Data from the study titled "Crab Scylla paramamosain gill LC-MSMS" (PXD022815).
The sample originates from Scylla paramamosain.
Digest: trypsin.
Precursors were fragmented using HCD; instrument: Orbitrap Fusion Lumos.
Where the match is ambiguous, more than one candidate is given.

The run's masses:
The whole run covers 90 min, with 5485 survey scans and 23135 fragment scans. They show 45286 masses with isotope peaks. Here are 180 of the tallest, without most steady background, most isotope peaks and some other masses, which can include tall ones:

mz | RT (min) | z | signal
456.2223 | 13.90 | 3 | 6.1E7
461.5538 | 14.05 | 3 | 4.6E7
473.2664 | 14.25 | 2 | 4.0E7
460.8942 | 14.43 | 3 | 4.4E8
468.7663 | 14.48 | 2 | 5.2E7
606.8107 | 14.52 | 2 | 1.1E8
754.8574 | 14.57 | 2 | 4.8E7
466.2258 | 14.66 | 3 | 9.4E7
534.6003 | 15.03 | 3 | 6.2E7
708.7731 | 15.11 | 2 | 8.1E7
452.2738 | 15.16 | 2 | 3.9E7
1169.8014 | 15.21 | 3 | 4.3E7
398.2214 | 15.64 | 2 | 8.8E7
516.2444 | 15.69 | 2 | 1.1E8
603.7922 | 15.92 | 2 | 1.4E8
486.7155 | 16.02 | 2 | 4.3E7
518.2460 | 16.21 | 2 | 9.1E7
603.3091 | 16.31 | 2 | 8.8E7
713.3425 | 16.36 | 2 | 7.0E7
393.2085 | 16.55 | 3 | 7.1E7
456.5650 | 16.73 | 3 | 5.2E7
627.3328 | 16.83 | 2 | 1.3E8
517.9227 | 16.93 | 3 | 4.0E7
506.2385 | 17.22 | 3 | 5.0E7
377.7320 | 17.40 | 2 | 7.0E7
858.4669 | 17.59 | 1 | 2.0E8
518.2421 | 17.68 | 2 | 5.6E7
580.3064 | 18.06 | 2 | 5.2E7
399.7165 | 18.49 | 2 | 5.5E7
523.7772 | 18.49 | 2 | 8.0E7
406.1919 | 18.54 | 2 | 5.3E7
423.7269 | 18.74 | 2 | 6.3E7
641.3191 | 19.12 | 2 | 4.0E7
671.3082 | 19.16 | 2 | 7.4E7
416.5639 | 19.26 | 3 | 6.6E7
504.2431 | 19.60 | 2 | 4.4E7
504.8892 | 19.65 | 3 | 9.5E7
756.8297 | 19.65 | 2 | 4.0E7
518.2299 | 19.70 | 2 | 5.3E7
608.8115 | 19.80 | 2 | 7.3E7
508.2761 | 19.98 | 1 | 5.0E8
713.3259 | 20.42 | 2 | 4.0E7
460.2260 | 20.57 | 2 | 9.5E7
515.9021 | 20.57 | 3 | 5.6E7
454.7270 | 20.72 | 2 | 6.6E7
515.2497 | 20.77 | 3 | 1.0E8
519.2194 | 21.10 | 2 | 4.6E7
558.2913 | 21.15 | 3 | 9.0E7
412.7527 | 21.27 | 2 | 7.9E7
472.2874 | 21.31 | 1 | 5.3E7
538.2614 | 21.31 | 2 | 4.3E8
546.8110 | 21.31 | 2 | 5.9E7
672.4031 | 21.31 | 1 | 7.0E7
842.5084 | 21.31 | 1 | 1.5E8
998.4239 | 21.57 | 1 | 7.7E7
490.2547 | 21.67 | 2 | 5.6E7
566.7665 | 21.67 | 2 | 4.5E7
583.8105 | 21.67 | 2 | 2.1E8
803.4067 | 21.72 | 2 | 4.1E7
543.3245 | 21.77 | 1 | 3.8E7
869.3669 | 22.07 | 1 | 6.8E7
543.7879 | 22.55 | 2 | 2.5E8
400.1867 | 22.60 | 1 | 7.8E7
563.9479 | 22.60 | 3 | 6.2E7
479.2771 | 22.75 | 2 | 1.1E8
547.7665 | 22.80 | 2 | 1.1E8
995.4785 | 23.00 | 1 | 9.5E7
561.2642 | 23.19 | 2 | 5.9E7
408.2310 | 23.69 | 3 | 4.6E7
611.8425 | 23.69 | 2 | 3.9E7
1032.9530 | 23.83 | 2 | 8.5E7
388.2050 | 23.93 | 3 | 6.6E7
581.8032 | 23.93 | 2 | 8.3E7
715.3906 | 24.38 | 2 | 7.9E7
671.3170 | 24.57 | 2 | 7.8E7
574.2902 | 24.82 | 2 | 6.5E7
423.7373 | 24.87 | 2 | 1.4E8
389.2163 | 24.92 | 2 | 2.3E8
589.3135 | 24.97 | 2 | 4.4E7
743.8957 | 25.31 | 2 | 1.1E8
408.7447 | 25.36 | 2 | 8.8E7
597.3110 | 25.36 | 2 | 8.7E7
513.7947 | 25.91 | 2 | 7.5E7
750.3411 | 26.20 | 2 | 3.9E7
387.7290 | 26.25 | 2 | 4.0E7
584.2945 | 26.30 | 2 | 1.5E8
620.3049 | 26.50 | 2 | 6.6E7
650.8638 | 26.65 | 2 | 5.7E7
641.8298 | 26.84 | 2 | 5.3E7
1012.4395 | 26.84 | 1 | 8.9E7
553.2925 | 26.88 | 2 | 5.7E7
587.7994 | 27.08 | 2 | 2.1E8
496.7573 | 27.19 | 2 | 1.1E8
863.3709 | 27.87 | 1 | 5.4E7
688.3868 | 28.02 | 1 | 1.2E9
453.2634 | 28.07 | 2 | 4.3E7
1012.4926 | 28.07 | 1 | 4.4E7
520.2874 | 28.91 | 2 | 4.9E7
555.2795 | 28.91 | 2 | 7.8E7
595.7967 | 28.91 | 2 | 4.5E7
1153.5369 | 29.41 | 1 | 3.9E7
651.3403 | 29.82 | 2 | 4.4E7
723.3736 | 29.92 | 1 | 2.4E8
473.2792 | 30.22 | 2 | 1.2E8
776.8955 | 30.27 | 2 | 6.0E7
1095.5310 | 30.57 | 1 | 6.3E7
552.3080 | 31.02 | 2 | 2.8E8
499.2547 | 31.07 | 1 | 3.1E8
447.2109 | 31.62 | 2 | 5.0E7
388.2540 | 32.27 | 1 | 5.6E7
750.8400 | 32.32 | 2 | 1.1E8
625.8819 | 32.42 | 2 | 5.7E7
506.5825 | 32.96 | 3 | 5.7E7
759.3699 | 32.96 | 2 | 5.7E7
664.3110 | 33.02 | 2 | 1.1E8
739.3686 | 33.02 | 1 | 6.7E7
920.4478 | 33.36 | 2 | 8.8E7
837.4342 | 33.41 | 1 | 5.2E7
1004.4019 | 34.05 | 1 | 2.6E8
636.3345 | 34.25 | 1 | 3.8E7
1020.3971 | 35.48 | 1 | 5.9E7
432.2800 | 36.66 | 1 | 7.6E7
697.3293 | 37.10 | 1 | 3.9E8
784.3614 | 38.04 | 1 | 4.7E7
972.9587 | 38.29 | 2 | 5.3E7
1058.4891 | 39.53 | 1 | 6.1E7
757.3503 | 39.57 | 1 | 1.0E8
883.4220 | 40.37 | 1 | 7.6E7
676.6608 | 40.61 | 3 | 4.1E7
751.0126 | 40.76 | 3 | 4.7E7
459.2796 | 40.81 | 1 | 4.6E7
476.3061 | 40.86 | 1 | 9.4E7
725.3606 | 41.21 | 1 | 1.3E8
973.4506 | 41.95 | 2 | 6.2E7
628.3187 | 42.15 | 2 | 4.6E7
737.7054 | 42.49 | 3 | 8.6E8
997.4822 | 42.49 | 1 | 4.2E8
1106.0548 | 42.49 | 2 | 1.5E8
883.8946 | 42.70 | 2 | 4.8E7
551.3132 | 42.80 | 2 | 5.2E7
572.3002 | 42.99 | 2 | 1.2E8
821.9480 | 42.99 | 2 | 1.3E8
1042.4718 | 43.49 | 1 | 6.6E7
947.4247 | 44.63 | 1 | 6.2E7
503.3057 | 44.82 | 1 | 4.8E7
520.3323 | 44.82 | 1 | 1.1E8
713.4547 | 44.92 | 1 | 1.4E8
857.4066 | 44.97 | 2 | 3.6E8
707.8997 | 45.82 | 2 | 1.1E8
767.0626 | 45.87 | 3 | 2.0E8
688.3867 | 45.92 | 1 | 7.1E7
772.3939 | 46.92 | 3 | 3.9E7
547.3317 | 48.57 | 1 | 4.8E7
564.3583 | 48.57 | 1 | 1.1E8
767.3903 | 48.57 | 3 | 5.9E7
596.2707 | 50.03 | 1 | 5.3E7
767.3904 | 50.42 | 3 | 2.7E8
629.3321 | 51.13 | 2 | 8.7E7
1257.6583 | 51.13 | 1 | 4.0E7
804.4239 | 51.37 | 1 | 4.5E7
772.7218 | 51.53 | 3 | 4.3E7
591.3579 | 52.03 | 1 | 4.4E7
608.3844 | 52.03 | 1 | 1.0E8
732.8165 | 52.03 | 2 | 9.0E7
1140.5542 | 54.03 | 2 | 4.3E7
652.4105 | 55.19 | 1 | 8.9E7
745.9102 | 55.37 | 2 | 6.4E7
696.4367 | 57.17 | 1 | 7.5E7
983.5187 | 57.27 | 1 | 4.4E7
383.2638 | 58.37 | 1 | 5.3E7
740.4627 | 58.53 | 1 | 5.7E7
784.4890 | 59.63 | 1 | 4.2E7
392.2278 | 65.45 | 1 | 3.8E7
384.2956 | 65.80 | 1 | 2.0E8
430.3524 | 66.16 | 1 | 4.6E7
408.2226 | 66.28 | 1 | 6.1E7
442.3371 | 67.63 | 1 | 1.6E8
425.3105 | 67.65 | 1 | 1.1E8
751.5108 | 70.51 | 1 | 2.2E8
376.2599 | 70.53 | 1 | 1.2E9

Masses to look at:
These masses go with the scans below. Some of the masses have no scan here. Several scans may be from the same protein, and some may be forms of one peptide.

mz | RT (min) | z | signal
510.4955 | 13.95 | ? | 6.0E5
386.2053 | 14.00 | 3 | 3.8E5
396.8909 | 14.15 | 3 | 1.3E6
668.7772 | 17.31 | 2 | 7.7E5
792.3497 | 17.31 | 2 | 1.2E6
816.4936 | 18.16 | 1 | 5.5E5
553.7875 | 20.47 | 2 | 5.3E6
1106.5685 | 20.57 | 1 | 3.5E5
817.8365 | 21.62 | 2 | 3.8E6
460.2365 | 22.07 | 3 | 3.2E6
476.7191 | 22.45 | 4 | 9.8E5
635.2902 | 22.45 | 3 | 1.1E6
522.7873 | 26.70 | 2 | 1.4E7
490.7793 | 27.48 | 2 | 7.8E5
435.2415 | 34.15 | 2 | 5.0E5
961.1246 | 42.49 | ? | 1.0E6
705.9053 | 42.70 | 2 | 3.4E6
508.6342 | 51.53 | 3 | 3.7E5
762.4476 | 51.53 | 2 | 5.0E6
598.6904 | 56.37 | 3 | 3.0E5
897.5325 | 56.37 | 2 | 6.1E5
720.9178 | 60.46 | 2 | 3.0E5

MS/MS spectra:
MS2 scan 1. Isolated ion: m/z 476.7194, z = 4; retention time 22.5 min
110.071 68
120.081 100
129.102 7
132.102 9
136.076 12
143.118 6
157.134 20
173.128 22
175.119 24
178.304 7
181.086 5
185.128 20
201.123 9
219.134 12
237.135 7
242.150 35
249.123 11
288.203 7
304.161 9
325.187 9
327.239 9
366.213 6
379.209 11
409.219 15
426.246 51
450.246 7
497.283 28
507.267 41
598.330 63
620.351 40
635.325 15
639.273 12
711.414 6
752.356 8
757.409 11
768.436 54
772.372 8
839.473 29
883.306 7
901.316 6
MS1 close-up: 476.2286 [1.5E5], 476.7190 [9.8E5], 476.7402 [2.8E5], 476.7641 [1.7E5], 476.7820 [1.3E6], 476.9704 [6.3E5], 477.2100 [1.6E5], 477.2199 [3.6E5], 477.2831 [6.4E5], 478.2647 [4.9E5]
Candidates: {"FEDTHSESDVHLGFQR": 0.90}
Matched peaks: 175.12 = y1 +R; 450.25 = y3 +FQ; 507.27 = y4 +G; 620.35 = y5 +L; 757.41 = y6 +H; 379.21 = y6²⁺; 249.12 = a2; 110.07 = Imm-H; 120.08 = Imm-F

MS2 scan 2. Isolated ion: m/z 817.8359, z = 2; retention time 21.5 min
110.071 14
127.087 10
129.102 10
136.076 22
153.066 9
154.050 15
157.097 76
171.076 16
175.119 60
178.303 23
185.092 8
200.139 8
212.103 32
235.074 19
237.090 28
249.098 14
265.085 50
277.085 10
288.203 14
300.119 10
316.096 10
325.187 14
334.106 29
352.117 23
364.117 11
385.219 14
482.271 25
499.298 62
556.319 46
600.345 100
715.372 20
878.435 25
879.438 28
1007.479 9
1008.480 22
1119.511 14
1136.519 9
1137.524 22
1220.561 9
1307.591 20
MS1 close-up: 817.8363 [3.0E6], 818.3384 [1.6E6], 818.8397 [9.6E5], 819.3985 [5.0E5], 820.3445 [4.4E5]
Candidates: {"TM(+31.99)SM(+15.99)EEYDTPNLR": 0.90}
Matched peaks: 175.12 = y1 +R; 288.20 = y2 +L; 499.30 = y4 +PN; 600.35 = y5 +T; 715.37 = y6 +D; 878.44 = y7 +Y; 1007.48 = y8 +E; 1136.52 = y9 +E; 265.09 = b2 +TM(+31.99); 352.12 = b3 +S; 385.22 = y3-NH3; 482.27 = y4-NH3; 334.11 = b3-H2O; 237.09 = a2; 212.10 = int PN; 235.07 = int SM(+15.99); 277.09 = int M(+15.99)E; 325.19 = int PNL; 364.12 = int SM(+15.99)E; 136.08 = Imm-Y

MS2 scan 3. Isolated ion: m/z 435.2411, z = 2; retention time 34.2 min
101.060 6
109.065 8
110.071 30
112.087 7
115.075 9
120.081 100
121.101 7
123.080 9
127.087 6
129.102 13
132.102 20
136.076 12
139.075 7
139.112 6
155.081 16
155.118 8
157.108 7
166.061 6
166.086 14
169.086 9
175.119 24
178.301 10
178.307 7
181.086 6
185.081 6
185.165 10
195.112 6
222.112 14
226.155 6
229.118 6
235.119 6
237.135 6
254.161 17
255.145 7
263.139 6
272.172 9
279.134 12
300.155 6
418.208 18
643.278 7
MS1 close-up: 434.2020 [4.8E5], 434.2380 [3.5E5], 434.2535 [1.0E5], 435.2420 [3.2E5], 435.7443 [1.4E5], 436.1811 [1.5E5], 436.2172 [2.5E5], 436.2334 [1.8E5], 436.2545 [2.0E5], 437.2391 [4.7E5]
Candidates: no peptide assigned

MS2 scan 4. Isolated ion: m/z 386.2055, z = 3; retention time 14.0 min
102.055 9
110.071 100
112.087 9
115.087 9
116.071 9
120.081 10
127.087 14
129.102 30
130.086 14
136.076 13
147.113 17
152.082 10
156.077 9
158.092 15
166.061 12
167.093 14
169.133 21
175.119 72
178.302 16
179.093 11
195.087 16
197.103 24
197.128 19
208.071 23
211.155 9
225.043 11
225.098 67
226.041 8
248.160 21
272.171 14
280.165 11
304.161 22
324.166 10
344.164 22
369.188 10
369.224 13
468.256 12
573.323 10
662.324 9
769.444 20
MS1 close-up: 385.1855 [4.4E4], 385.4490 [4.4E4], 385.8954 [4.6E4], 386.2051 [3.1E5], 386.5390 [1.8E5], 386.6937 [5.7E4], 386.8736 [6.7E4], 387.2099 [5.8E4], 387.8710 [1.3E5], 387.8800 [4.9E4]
Candidates: {"VSHPVM(+15.99)LETK": 0.50, "something else": 0.50}
Matched peaks: 147.11 = y1 +K; 248.16 = y2 +T; 324.17 = b3 +VSH; 129.10 = y1-H2O; 130.09 = y1-NH3; 116.07 = y2-NH3²⁺; 573.32 = y5-CH4SO; 769.44 = y7-CH4SO; 344.16 = int PVM(+15.99); 102.06 = Imm-E; 110.07 = Imm-H

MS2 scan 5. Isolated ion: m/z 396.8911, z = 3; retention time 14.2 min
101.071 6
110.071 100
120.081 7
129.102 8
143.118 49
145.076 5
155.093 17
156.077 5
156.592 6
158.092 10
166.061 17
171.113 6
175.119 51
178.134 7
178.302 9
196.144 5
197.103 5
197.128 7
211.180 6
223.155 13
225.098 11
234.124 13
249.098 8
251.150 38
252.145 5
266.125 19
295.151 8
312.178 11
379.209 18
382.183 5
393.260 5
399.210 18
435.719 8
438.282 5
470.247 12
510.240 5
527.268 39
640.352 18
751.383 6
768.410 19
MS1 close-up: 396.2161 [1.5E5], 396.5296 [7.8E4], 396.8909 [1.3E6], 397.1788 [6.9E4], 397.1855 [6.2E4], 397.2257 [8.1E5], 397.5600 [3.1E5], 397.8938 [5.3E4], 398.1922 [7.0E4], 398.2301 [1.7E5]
Candidates: {"GLLHQIGASHR": 0.99}
Matched peaks: 175.12 = y1 +R; 312.18 = y2 +H; 156.59 = y2²⁺; 399.21 = y3 +S; 470.25 = y4 +A; 527.27 = y5 +G; 640.35 = y6 +I; 768.41 = y7 +Q; 171.11 = b2 +GL; 158.09 = y1-NH3; 295.15 = y2-NH3; 382.18 = y3-NH3; 510.24 = y5-NH3; 751.38 = y7-NH3; 143.12 = a2; 197.10 = int SH-CO; 223.16 = int LH-CO; 225.10 = int SH; 251.15 = int LH; 266.13 = int HQ; 379.21 = int LHQ; 101.07 = Imm-Q; 110.07 = Imm-H

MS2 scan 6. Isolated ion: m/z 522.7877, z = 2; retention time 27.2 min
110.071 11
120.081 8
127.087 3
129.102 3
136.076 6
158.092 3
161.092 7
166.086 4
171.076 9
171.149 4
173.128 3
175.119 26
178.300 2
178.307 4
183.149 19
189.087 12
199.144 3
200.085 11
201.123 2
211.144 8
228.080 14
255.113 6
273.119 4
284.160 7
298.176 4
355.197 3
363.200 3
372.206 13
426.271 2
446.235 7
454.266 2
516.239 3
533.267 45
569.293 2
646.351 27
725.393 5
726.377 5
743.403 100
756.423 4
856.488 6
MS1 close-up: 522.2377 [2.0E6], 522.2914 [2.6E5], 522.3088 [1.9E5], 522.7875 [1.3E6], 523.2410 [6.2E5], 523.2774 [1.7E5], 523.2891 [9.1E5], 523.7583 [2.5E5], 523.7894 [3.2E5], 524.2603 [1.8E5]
Candidates: {"TSLPLSGVDR": 0.99}
Matched peaks: 175.12 = y1 +R; 446.24 = y4 +GVD; 533.27 = y5 +S; 646.35 = y6 +L; 743.40 = y7 +P; 372.21 = y7²⁺; 856.49 = y8 +L; 189.09 = b2 +TS; 158.09 = y1-NH3; 273.12 = y2-NH3; 516.24 = y5-NH3; 725.39 = y7-H2O; 726.38 = y7-NH3; 363.20 = y7-H2O²⁺; 171.08 = b2-H2O; 284.16 = b3-H2O; 161.09 = a2; 173.13 = int SL-CO; 183.15 = int LP-CO; 201.12 = int SL; 211.14 = int LP; 298.18 = int SLP; 355.20 = int PLSG; 454.27 = int PLSGV; 569.29 = int PLSGVD

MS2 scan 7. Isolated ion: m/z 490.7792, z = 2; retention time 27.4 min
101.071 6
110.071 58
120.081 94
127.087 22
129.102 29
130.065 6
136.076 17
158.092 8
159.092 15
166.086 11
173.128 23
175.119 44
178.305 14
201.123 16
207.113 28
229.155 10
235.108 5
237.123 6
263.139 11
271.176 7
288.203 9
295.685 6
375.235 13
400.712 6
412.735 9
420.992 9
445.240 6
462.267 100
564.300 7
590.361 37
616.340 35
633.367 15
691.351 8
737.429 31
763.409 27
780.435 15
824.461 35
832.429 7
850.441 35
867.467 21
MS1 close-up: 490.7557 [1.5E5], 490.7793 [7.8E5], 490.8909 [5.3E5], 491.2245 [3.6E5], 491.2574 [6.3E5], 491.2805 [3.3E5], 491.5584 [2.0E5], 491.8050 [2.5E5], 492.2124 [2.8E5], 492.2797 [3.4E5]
Candidates: {"LSFK(+43.01)SSLR": 0.75, "(+43.01)-LSFKSSLR": 0.10}
Same sequence; the site is what is uncertain.
Matched peaks for the leading candidate: 175.12 = y1 +R; 288.20 = y2 +L; 375.24 = y3 +S; 462.27 = y4 +S; 633.37 = y5 +K(+43.01); 780.44 = y6 +F; 867.47 = y7 +S; 201.12 = b2 +LS; 158.09 = y1-NH3; 271.18 = y2-NH3; 445.24 = y4-NH3; 616.34 = y5-NH3; 763.41 = y6-NH3; 850.44 = y7-NH3; 173.13 = a2; 207.11 = int SF-CO; 235.11 = int SF; 120.08 = Imm-F

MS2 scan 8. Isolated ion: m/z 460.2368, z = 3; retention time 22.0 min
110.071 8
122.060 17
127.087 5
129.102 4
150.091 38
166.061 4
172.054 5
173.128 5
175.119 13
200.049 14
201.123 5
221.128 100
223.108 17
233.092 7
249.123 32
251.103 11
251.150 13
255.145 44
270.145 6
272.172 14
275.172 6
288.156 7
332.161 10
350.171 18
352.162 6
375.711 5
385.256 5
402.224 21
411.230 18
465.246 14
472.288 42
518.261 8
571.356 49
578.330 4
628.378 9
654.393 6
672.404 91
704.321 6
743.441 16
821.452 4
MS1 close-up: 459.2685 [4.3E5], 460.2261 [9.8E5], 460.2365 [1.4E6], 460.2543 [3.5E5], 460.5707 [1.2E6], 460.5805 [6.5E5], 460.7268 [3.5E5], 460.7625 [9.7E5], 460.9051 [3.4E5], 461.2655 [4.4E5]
Candidates: {"IHVDIPGQEDGAK": 0.80, "something else": 0.20}
Matched peaks: 275.17 = y3 +GAK; 704.32 = y7; 251.15 = b2 +IH; 465.25 = b4 +VD; 578.33 = b5 +I; 129.10 = y1-H2O; 201.12 = y2-NH3; 110.07 = Imm-H

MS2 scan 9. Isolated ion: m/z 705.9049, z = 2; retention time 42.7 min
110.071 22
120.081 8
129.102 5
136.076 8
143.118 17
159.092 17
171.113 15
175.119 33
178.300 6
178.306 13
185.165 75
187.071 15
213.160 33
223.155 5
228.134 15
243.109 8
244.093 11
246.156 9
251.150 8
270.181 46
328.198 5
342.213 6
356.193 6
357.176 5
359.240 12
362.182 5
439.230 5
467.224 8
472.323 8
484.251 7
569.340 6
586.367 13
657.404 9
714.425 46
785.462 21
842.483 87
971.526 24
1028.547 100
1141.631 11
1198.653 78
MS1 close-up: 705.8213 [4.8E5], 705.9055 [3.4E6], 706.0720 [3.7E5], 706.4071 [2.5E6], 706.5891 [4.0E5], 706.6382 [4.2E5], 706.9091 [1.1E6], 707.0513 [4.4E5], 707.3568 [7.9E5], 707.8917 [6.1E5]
Candidates: {"VIGLGEGAGANILAR": 0.99}
Matched peaks: 175.12 = y1 +R; 246.16 = y2 +A; 359.24 = y3 +L; 472.32 = y4 +I; 586.37 = y5 +N; 657.40 = y6 +A; 714.43 = y7 +G; 785.46 = y8 +A; 842.48 = y9 +G; 971.53 = y10 +E; 1028.55 = y11 +G; 1141.63 = y12 +L; 1198.65 = y13 +G; 213.16 = b2 +VI; 270.18 = b3 +G; 342.21 = y3-NH3; 185.17 = a2; 143.12 = int IG-CO; 171.11 = int IG; 187.07 = int GE; 228.13 = int NI; 243.11 = int GAN; 244.09 = int GEG; 356.19 = int GANI; 357.18 = int GLGE

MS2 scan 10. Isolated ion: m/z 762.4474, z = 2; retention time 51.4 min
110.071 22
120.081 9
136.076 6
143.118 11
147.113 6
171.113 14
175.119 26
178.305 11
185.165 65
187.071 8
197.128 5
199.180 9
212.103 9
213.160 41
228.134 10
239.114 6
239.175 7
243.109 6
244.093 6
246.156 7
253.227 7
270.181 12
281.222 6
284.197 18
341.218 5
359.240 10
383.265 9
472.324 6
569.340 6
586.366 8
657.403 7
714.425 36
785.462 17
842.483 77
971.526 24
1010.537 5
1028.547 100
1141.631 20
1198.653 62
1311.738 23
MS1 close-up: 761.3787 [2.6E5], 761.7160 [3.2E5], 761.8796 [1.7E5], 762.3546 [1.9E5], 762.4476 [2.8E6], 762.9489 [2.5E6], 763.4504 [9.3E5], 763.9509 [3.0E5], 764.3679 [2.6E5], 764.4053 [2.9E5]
Compared with scan 9, this peptide measures about 113.09 Da heavier. Shared peaks include that scan's y6, y7, y8, y9, y10, y11, y12 and y13. Moved by the same mass: that scan's b3 to 383.27 (b4 here).
Candidates: {"LVIGLGEGAGANILAR": 0.99}
Matched peaks: 175.12 = y1 +R; 246.16 = y2 +A; 359.24 = y3 +L; 472.32 = y4 +I; 586.37 = y5 +N; 657.40 = y6 +A; 714.43 = y7 +G; 785.46 = y8 +A; 842.48 = y9 +G; 971.53 = y10 +E; 1028.55 = y11 +G; 1141.63 = y12 +L; 1198.65 = y13 +G; 1311.74 = y14 +I; 213.16 = b2 +LV; 383.27 = b4 +IG; 569.34 = y5-NH3; 1010.54 = y11-H2O; 185.17 = a2; 143.12 = int IG-CO; 171.11 = int IG; 187.07 = int GE; 228.13 = int NI; 243.11 = int GAN; 244.09 = int GEG; 270.18 = int VIG; 284.20 = int IGL; 341.22 = int NIL

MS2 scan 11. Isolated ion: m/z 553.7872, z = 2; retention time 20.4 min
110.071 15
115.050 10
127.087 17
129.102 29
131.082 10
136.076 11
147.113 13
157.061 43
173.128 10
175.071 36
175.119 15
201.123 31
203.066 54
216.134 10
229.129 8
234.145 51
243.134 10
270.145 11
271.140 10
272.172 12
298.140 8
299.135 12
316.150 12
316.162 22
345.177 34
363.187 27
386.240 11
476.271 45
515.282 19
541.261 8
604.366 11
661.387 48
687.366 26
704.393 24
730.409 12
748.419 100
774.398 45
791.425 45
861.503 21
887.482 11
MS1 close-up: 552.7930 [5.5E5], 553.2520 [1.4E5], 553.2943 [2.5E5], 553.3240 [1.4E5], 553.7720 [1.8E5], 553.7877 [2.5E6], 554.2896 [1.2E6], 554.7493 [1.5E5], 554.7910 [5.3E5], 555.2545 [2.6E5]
Candidates: {"SDLSGK(+43.01)LESK": 0.85, "something else": 0.15}
Matched peaks: 147.11 = y1 +K; 234.15 = y2 +S; 363.19 = y3 +E; 476.27 = y4 +L; 704.39 = y6 +GK(+43.01); 791.43 = y7 +S; 203.07 = b2 +SD; 316.15 = b3 +L; 129.10 = y1-H2O; 216.13 = y2-H2O; 345.18 = y3-H2O; 687.37 = y6-NH3; 774.40 = y7-NH3; 887.48 = y8-NH3; 298.14 = b3-H2O; 175.07 = a2; 173.13 = int LS-CO; 201.12 = int LS; 229.13 = int GK(+43.01); 243.13 = int LE; 316.16 = int SGK(+43.01)

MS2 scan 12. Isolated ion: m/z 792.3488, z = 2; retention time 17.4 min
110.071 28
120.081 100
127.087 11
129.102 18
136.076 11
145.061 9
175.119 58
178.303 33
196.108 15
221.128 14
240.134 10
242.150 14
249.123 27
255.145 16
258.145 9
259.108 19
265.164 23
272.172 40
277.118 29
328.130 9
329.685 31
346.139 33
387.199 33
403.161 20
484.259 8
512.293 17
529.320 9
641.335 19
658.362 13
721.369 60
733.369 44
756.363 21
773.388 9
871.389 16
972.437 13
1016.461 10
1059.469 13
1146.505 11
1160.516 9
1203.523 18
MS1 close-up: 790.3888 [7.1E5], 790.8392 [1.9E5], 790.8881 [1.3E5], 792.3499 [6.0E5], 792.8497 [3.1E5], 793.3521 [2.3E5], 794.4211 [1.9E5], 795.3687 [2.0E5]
Candidates: {"(+27.99)-TFSGSSTDDETRPR": 0.40, "something else": 0.60}
Matched peaks: 175.12 = y1 +R; 272.17 = y2 +P; 529.32 = y4 +TR; 658.36 = y5 +E; 773.39 = y6 +D; 277.12 = b2 +(+27.99)-TF; 255.15 = y2-NH3; 512.29 = y4-NH3; 641.34 = y5-NH3; 756.36 = y6-NH3; 871.39 = y7-NH3; 972.44 = y8-NH3; 1059.47 = y9-NH3; 1146.51 = y10-NH3; 1203.52 = y11-NH3; 259.11 = b2-H2O; 346.14 = b3-H2O; 403.16 = b4-H2O; 249.12 = a2; 145.06 = int SG; 387.20 = int ETR; 120.08 = Imm-F

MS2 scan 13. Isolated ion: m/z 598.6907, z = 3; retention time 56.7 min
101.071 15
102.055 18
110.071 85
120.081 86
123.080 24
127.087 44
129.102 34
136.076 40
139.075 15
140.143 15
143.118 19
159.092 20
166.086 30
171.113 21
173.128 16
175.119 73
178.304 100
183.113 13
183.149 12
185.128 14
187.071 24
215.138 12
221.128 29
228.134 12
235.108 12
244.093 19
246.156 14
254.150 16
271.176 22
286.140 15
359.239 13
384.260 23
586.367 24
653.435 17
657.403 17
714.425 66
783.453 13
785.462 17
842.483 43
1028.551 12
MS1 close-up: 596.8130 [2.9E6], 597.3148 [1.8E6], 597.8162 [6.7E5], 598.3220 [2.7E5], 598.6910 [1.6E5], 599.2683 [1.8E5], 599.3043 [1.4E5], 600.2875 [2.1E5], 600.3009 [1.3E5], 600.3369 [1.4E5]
Compared with scan 10, this peptide measures about 270.17 Da heavier. Recurring here: that scan's y2, y3, y5, y6, y7, y8, y9 and y11. Moved by the same mass: scan 10's b4 to 653.44 (b6 here).
Candidates: {"VK(+43.01)LVIGLGEGAGANILAR": 0.85, "something else": 0.15}
Matched peaks: 175.12 = y1 +R; 246.16 = y2 +A; 359.24 = y3 +L; 586.37 = y5 +NI; 657.40 = y6 +A; 714.43 = y7 +G; 785.46 = y8 +A; 842.48 = y9 +G; 1028.55 = y11 +GE; 271.18 = b2 +VK(+43.01); 384.26 = b3 +L; 653.44 = b6 +VIG; 254.15 = b2-NH3; 127.09 = b2-H2O²⁺; 228.13 = int GLG; 244.09 = int GEG; 102.06 = Imm-E

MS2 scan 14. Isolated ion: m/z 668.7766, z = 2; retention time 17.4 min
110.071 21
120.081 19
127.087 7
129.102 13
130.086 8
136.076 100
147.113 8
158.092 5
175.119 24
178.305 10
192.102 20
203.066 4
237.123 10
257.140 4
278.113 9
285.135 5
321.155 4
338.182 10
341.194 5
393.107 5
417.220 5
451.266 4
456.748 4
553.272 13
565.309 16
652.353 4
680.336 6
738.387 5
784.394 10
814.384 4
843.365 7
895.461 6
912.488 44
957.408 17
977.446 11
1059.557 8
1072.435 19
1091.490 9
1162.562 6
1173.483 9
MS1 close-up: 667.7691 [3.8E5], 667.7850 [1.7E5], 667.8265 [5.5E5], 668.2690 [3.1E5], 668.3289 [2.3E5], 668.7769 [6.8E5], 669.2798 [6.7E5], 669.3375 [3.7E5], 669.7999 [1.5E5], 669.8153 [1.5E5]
Candidates: {"YTDNM(+31.99)DNIYR": 0.90}
Matched peaks: 175.12 = y1 +R; 338.18 = y2 +Y; 451.27 = y3 +I; 565.31 = y4 +N; 680.34 = y5 +D; 843.37 = y6 +M(+31.99); 957.41 = y7 +N; 1072.44 = y8 +D; 1173.48 = y9 +T; 158.09 = y1-NH3; 321.16 = y2-NH3; 237.12 = a2; 393.11 = int DNM(+31.99); 136.08 = Imm-Y

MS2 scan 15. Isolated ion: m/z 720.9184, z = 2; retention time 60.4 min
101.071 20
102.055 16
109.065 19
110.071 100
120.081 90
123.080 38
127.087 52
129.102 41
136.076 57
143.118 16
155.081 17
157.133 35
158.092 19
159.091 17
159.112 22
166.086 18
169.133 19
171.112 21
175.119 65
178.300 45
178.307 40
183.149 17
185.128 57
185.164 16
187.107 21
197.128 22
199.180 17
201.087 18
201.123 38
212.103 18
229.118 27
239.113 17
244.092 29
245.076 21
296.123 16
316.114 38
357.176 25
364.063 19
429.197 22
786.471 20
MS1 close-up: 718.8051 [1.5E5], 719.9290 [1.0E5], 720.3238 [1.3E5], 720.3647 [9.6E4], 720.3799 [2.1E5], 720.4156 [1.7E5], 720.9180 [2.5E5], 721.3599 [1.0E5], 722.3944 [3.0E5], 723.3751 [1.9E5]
Candidates: {"IAEDLIAVLDQLK": 0.60, "something else": 0.40}
Matched peaks: 786.47 = y7; 185.13 = b2 +IA; 429.20 = b4 +ED; 129.10 = y1-H2O; 157.13 = a2; 101.07 = Imm-Q; 102.06 = Imm-E

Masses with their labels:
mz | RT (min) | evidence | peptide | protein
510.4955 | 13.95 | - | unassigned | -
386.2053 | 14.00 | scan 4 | VSHPVM(+15.99)LETK (uncertain) | N-myc downstream regulated (A0AAW0UAY8), if the peptide is right
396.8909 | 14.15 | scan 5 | GLLHQIGASHR | Globin domain-containing protein (A0AAW0UQW1)
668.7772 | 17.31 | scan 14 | YTDNM(+31.99)DNIYR | Globin domain-containing protein (A0AAW0UQW1)
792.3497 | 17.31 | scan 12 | (+27.99)-TFSGSSTDDETRPR (only a guess) | N-myc downstream regulated (A0AAW0UAY8), if the peptide is right
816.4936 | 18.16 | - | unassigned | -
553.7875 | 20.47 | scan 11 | SDLSGK(+43.01)LESK | N-myc downstream regulated (A0AAW0UAY8)
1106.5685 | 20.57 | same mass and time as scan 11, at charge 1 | SDLSGK(+43.01)LESK | N-myc downstream regulated (A0AAW0UAY8)
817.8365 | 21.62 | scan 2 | TM(+31.99)SM(+15.99)EEYDTPNLR | N-myc downstream regulated (A0AAW0UAY8)
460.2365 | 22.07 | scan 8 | IHVDIPGQEDGAK (uncertain) | N-myc downstream regulated (A0AAW0UAY8), if the peptide is right
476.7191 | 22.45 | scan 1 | FEDTHSESDVHLGFQR | Serpin domain-containing protein (A0AAW0U0P0)
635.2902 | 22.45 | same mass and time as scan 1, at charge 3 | FEDTHSESDVHLGFQR | Serpin domain-containing protein (A0AAW0U0P0)
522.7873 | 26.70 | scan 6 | TSLPLSGVDR | N-myc downstream regulated (A0AAW0UAY8)
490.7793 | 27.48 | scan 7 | LSFK(+43.01)SSLR (site uncertain) | Serpin domain-containing protein (A0AAW0U0P0)
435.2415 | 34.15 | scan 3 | unassigned | -
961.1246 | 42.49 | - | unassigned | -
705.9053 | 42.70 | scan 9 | VIGLGEGAGANILAR | N-myc downstream regulated (A0AAW0UAY8)
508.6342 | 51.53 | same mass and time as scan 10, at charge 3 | LVIGLGEGAGANILAR | N-myc downstream regulated (A0AAW0UAY8)
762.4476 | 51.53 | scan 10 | LVIGLGEGAGANILAR | N-myc downstream regulated (A0AAW0UAY8)
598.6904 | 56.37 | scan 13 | VK(+43.01)LVIGLGEGAGANILAR | N-myc downstream regulated (A0AAW0UAY8)
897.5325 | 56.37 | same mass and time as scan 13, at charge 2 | VK(+43.01)LVIGLGEGAGANILAR | N-myc downstream regulated (A0AAW0UAY8)
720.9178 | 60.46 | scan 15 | IAEDLIAVLDQLK (uncertain) | N-myc downstream regulated (A0AAW0UAY8), if the peptide is right

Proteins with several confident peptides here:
- Scans 1 and 7: 2 peptides of Serpin domain-containing protein (O3P69_006733, A0AAW0U0P0). These scans cover residues 234-249 and 449-456 of its 831 residues.
- Scans 2, 6, 9, 10, 11 and 13: 6 peptides of N-myc downstream regulated (O3P69_004730, A0AAW0UAY8). These scans cover residues 102-119, 219-228, 293-302 and 322-334 of its 346 residues. Scans 4, 8, 12 and 15 may belong here too.
- Scans 5 and 14: 2 peptides of Globin domain-containing protein (O3P69_001265, A0AAW0UQW1). These scans cover residues 117-127 and 168-177 of its 222 residues.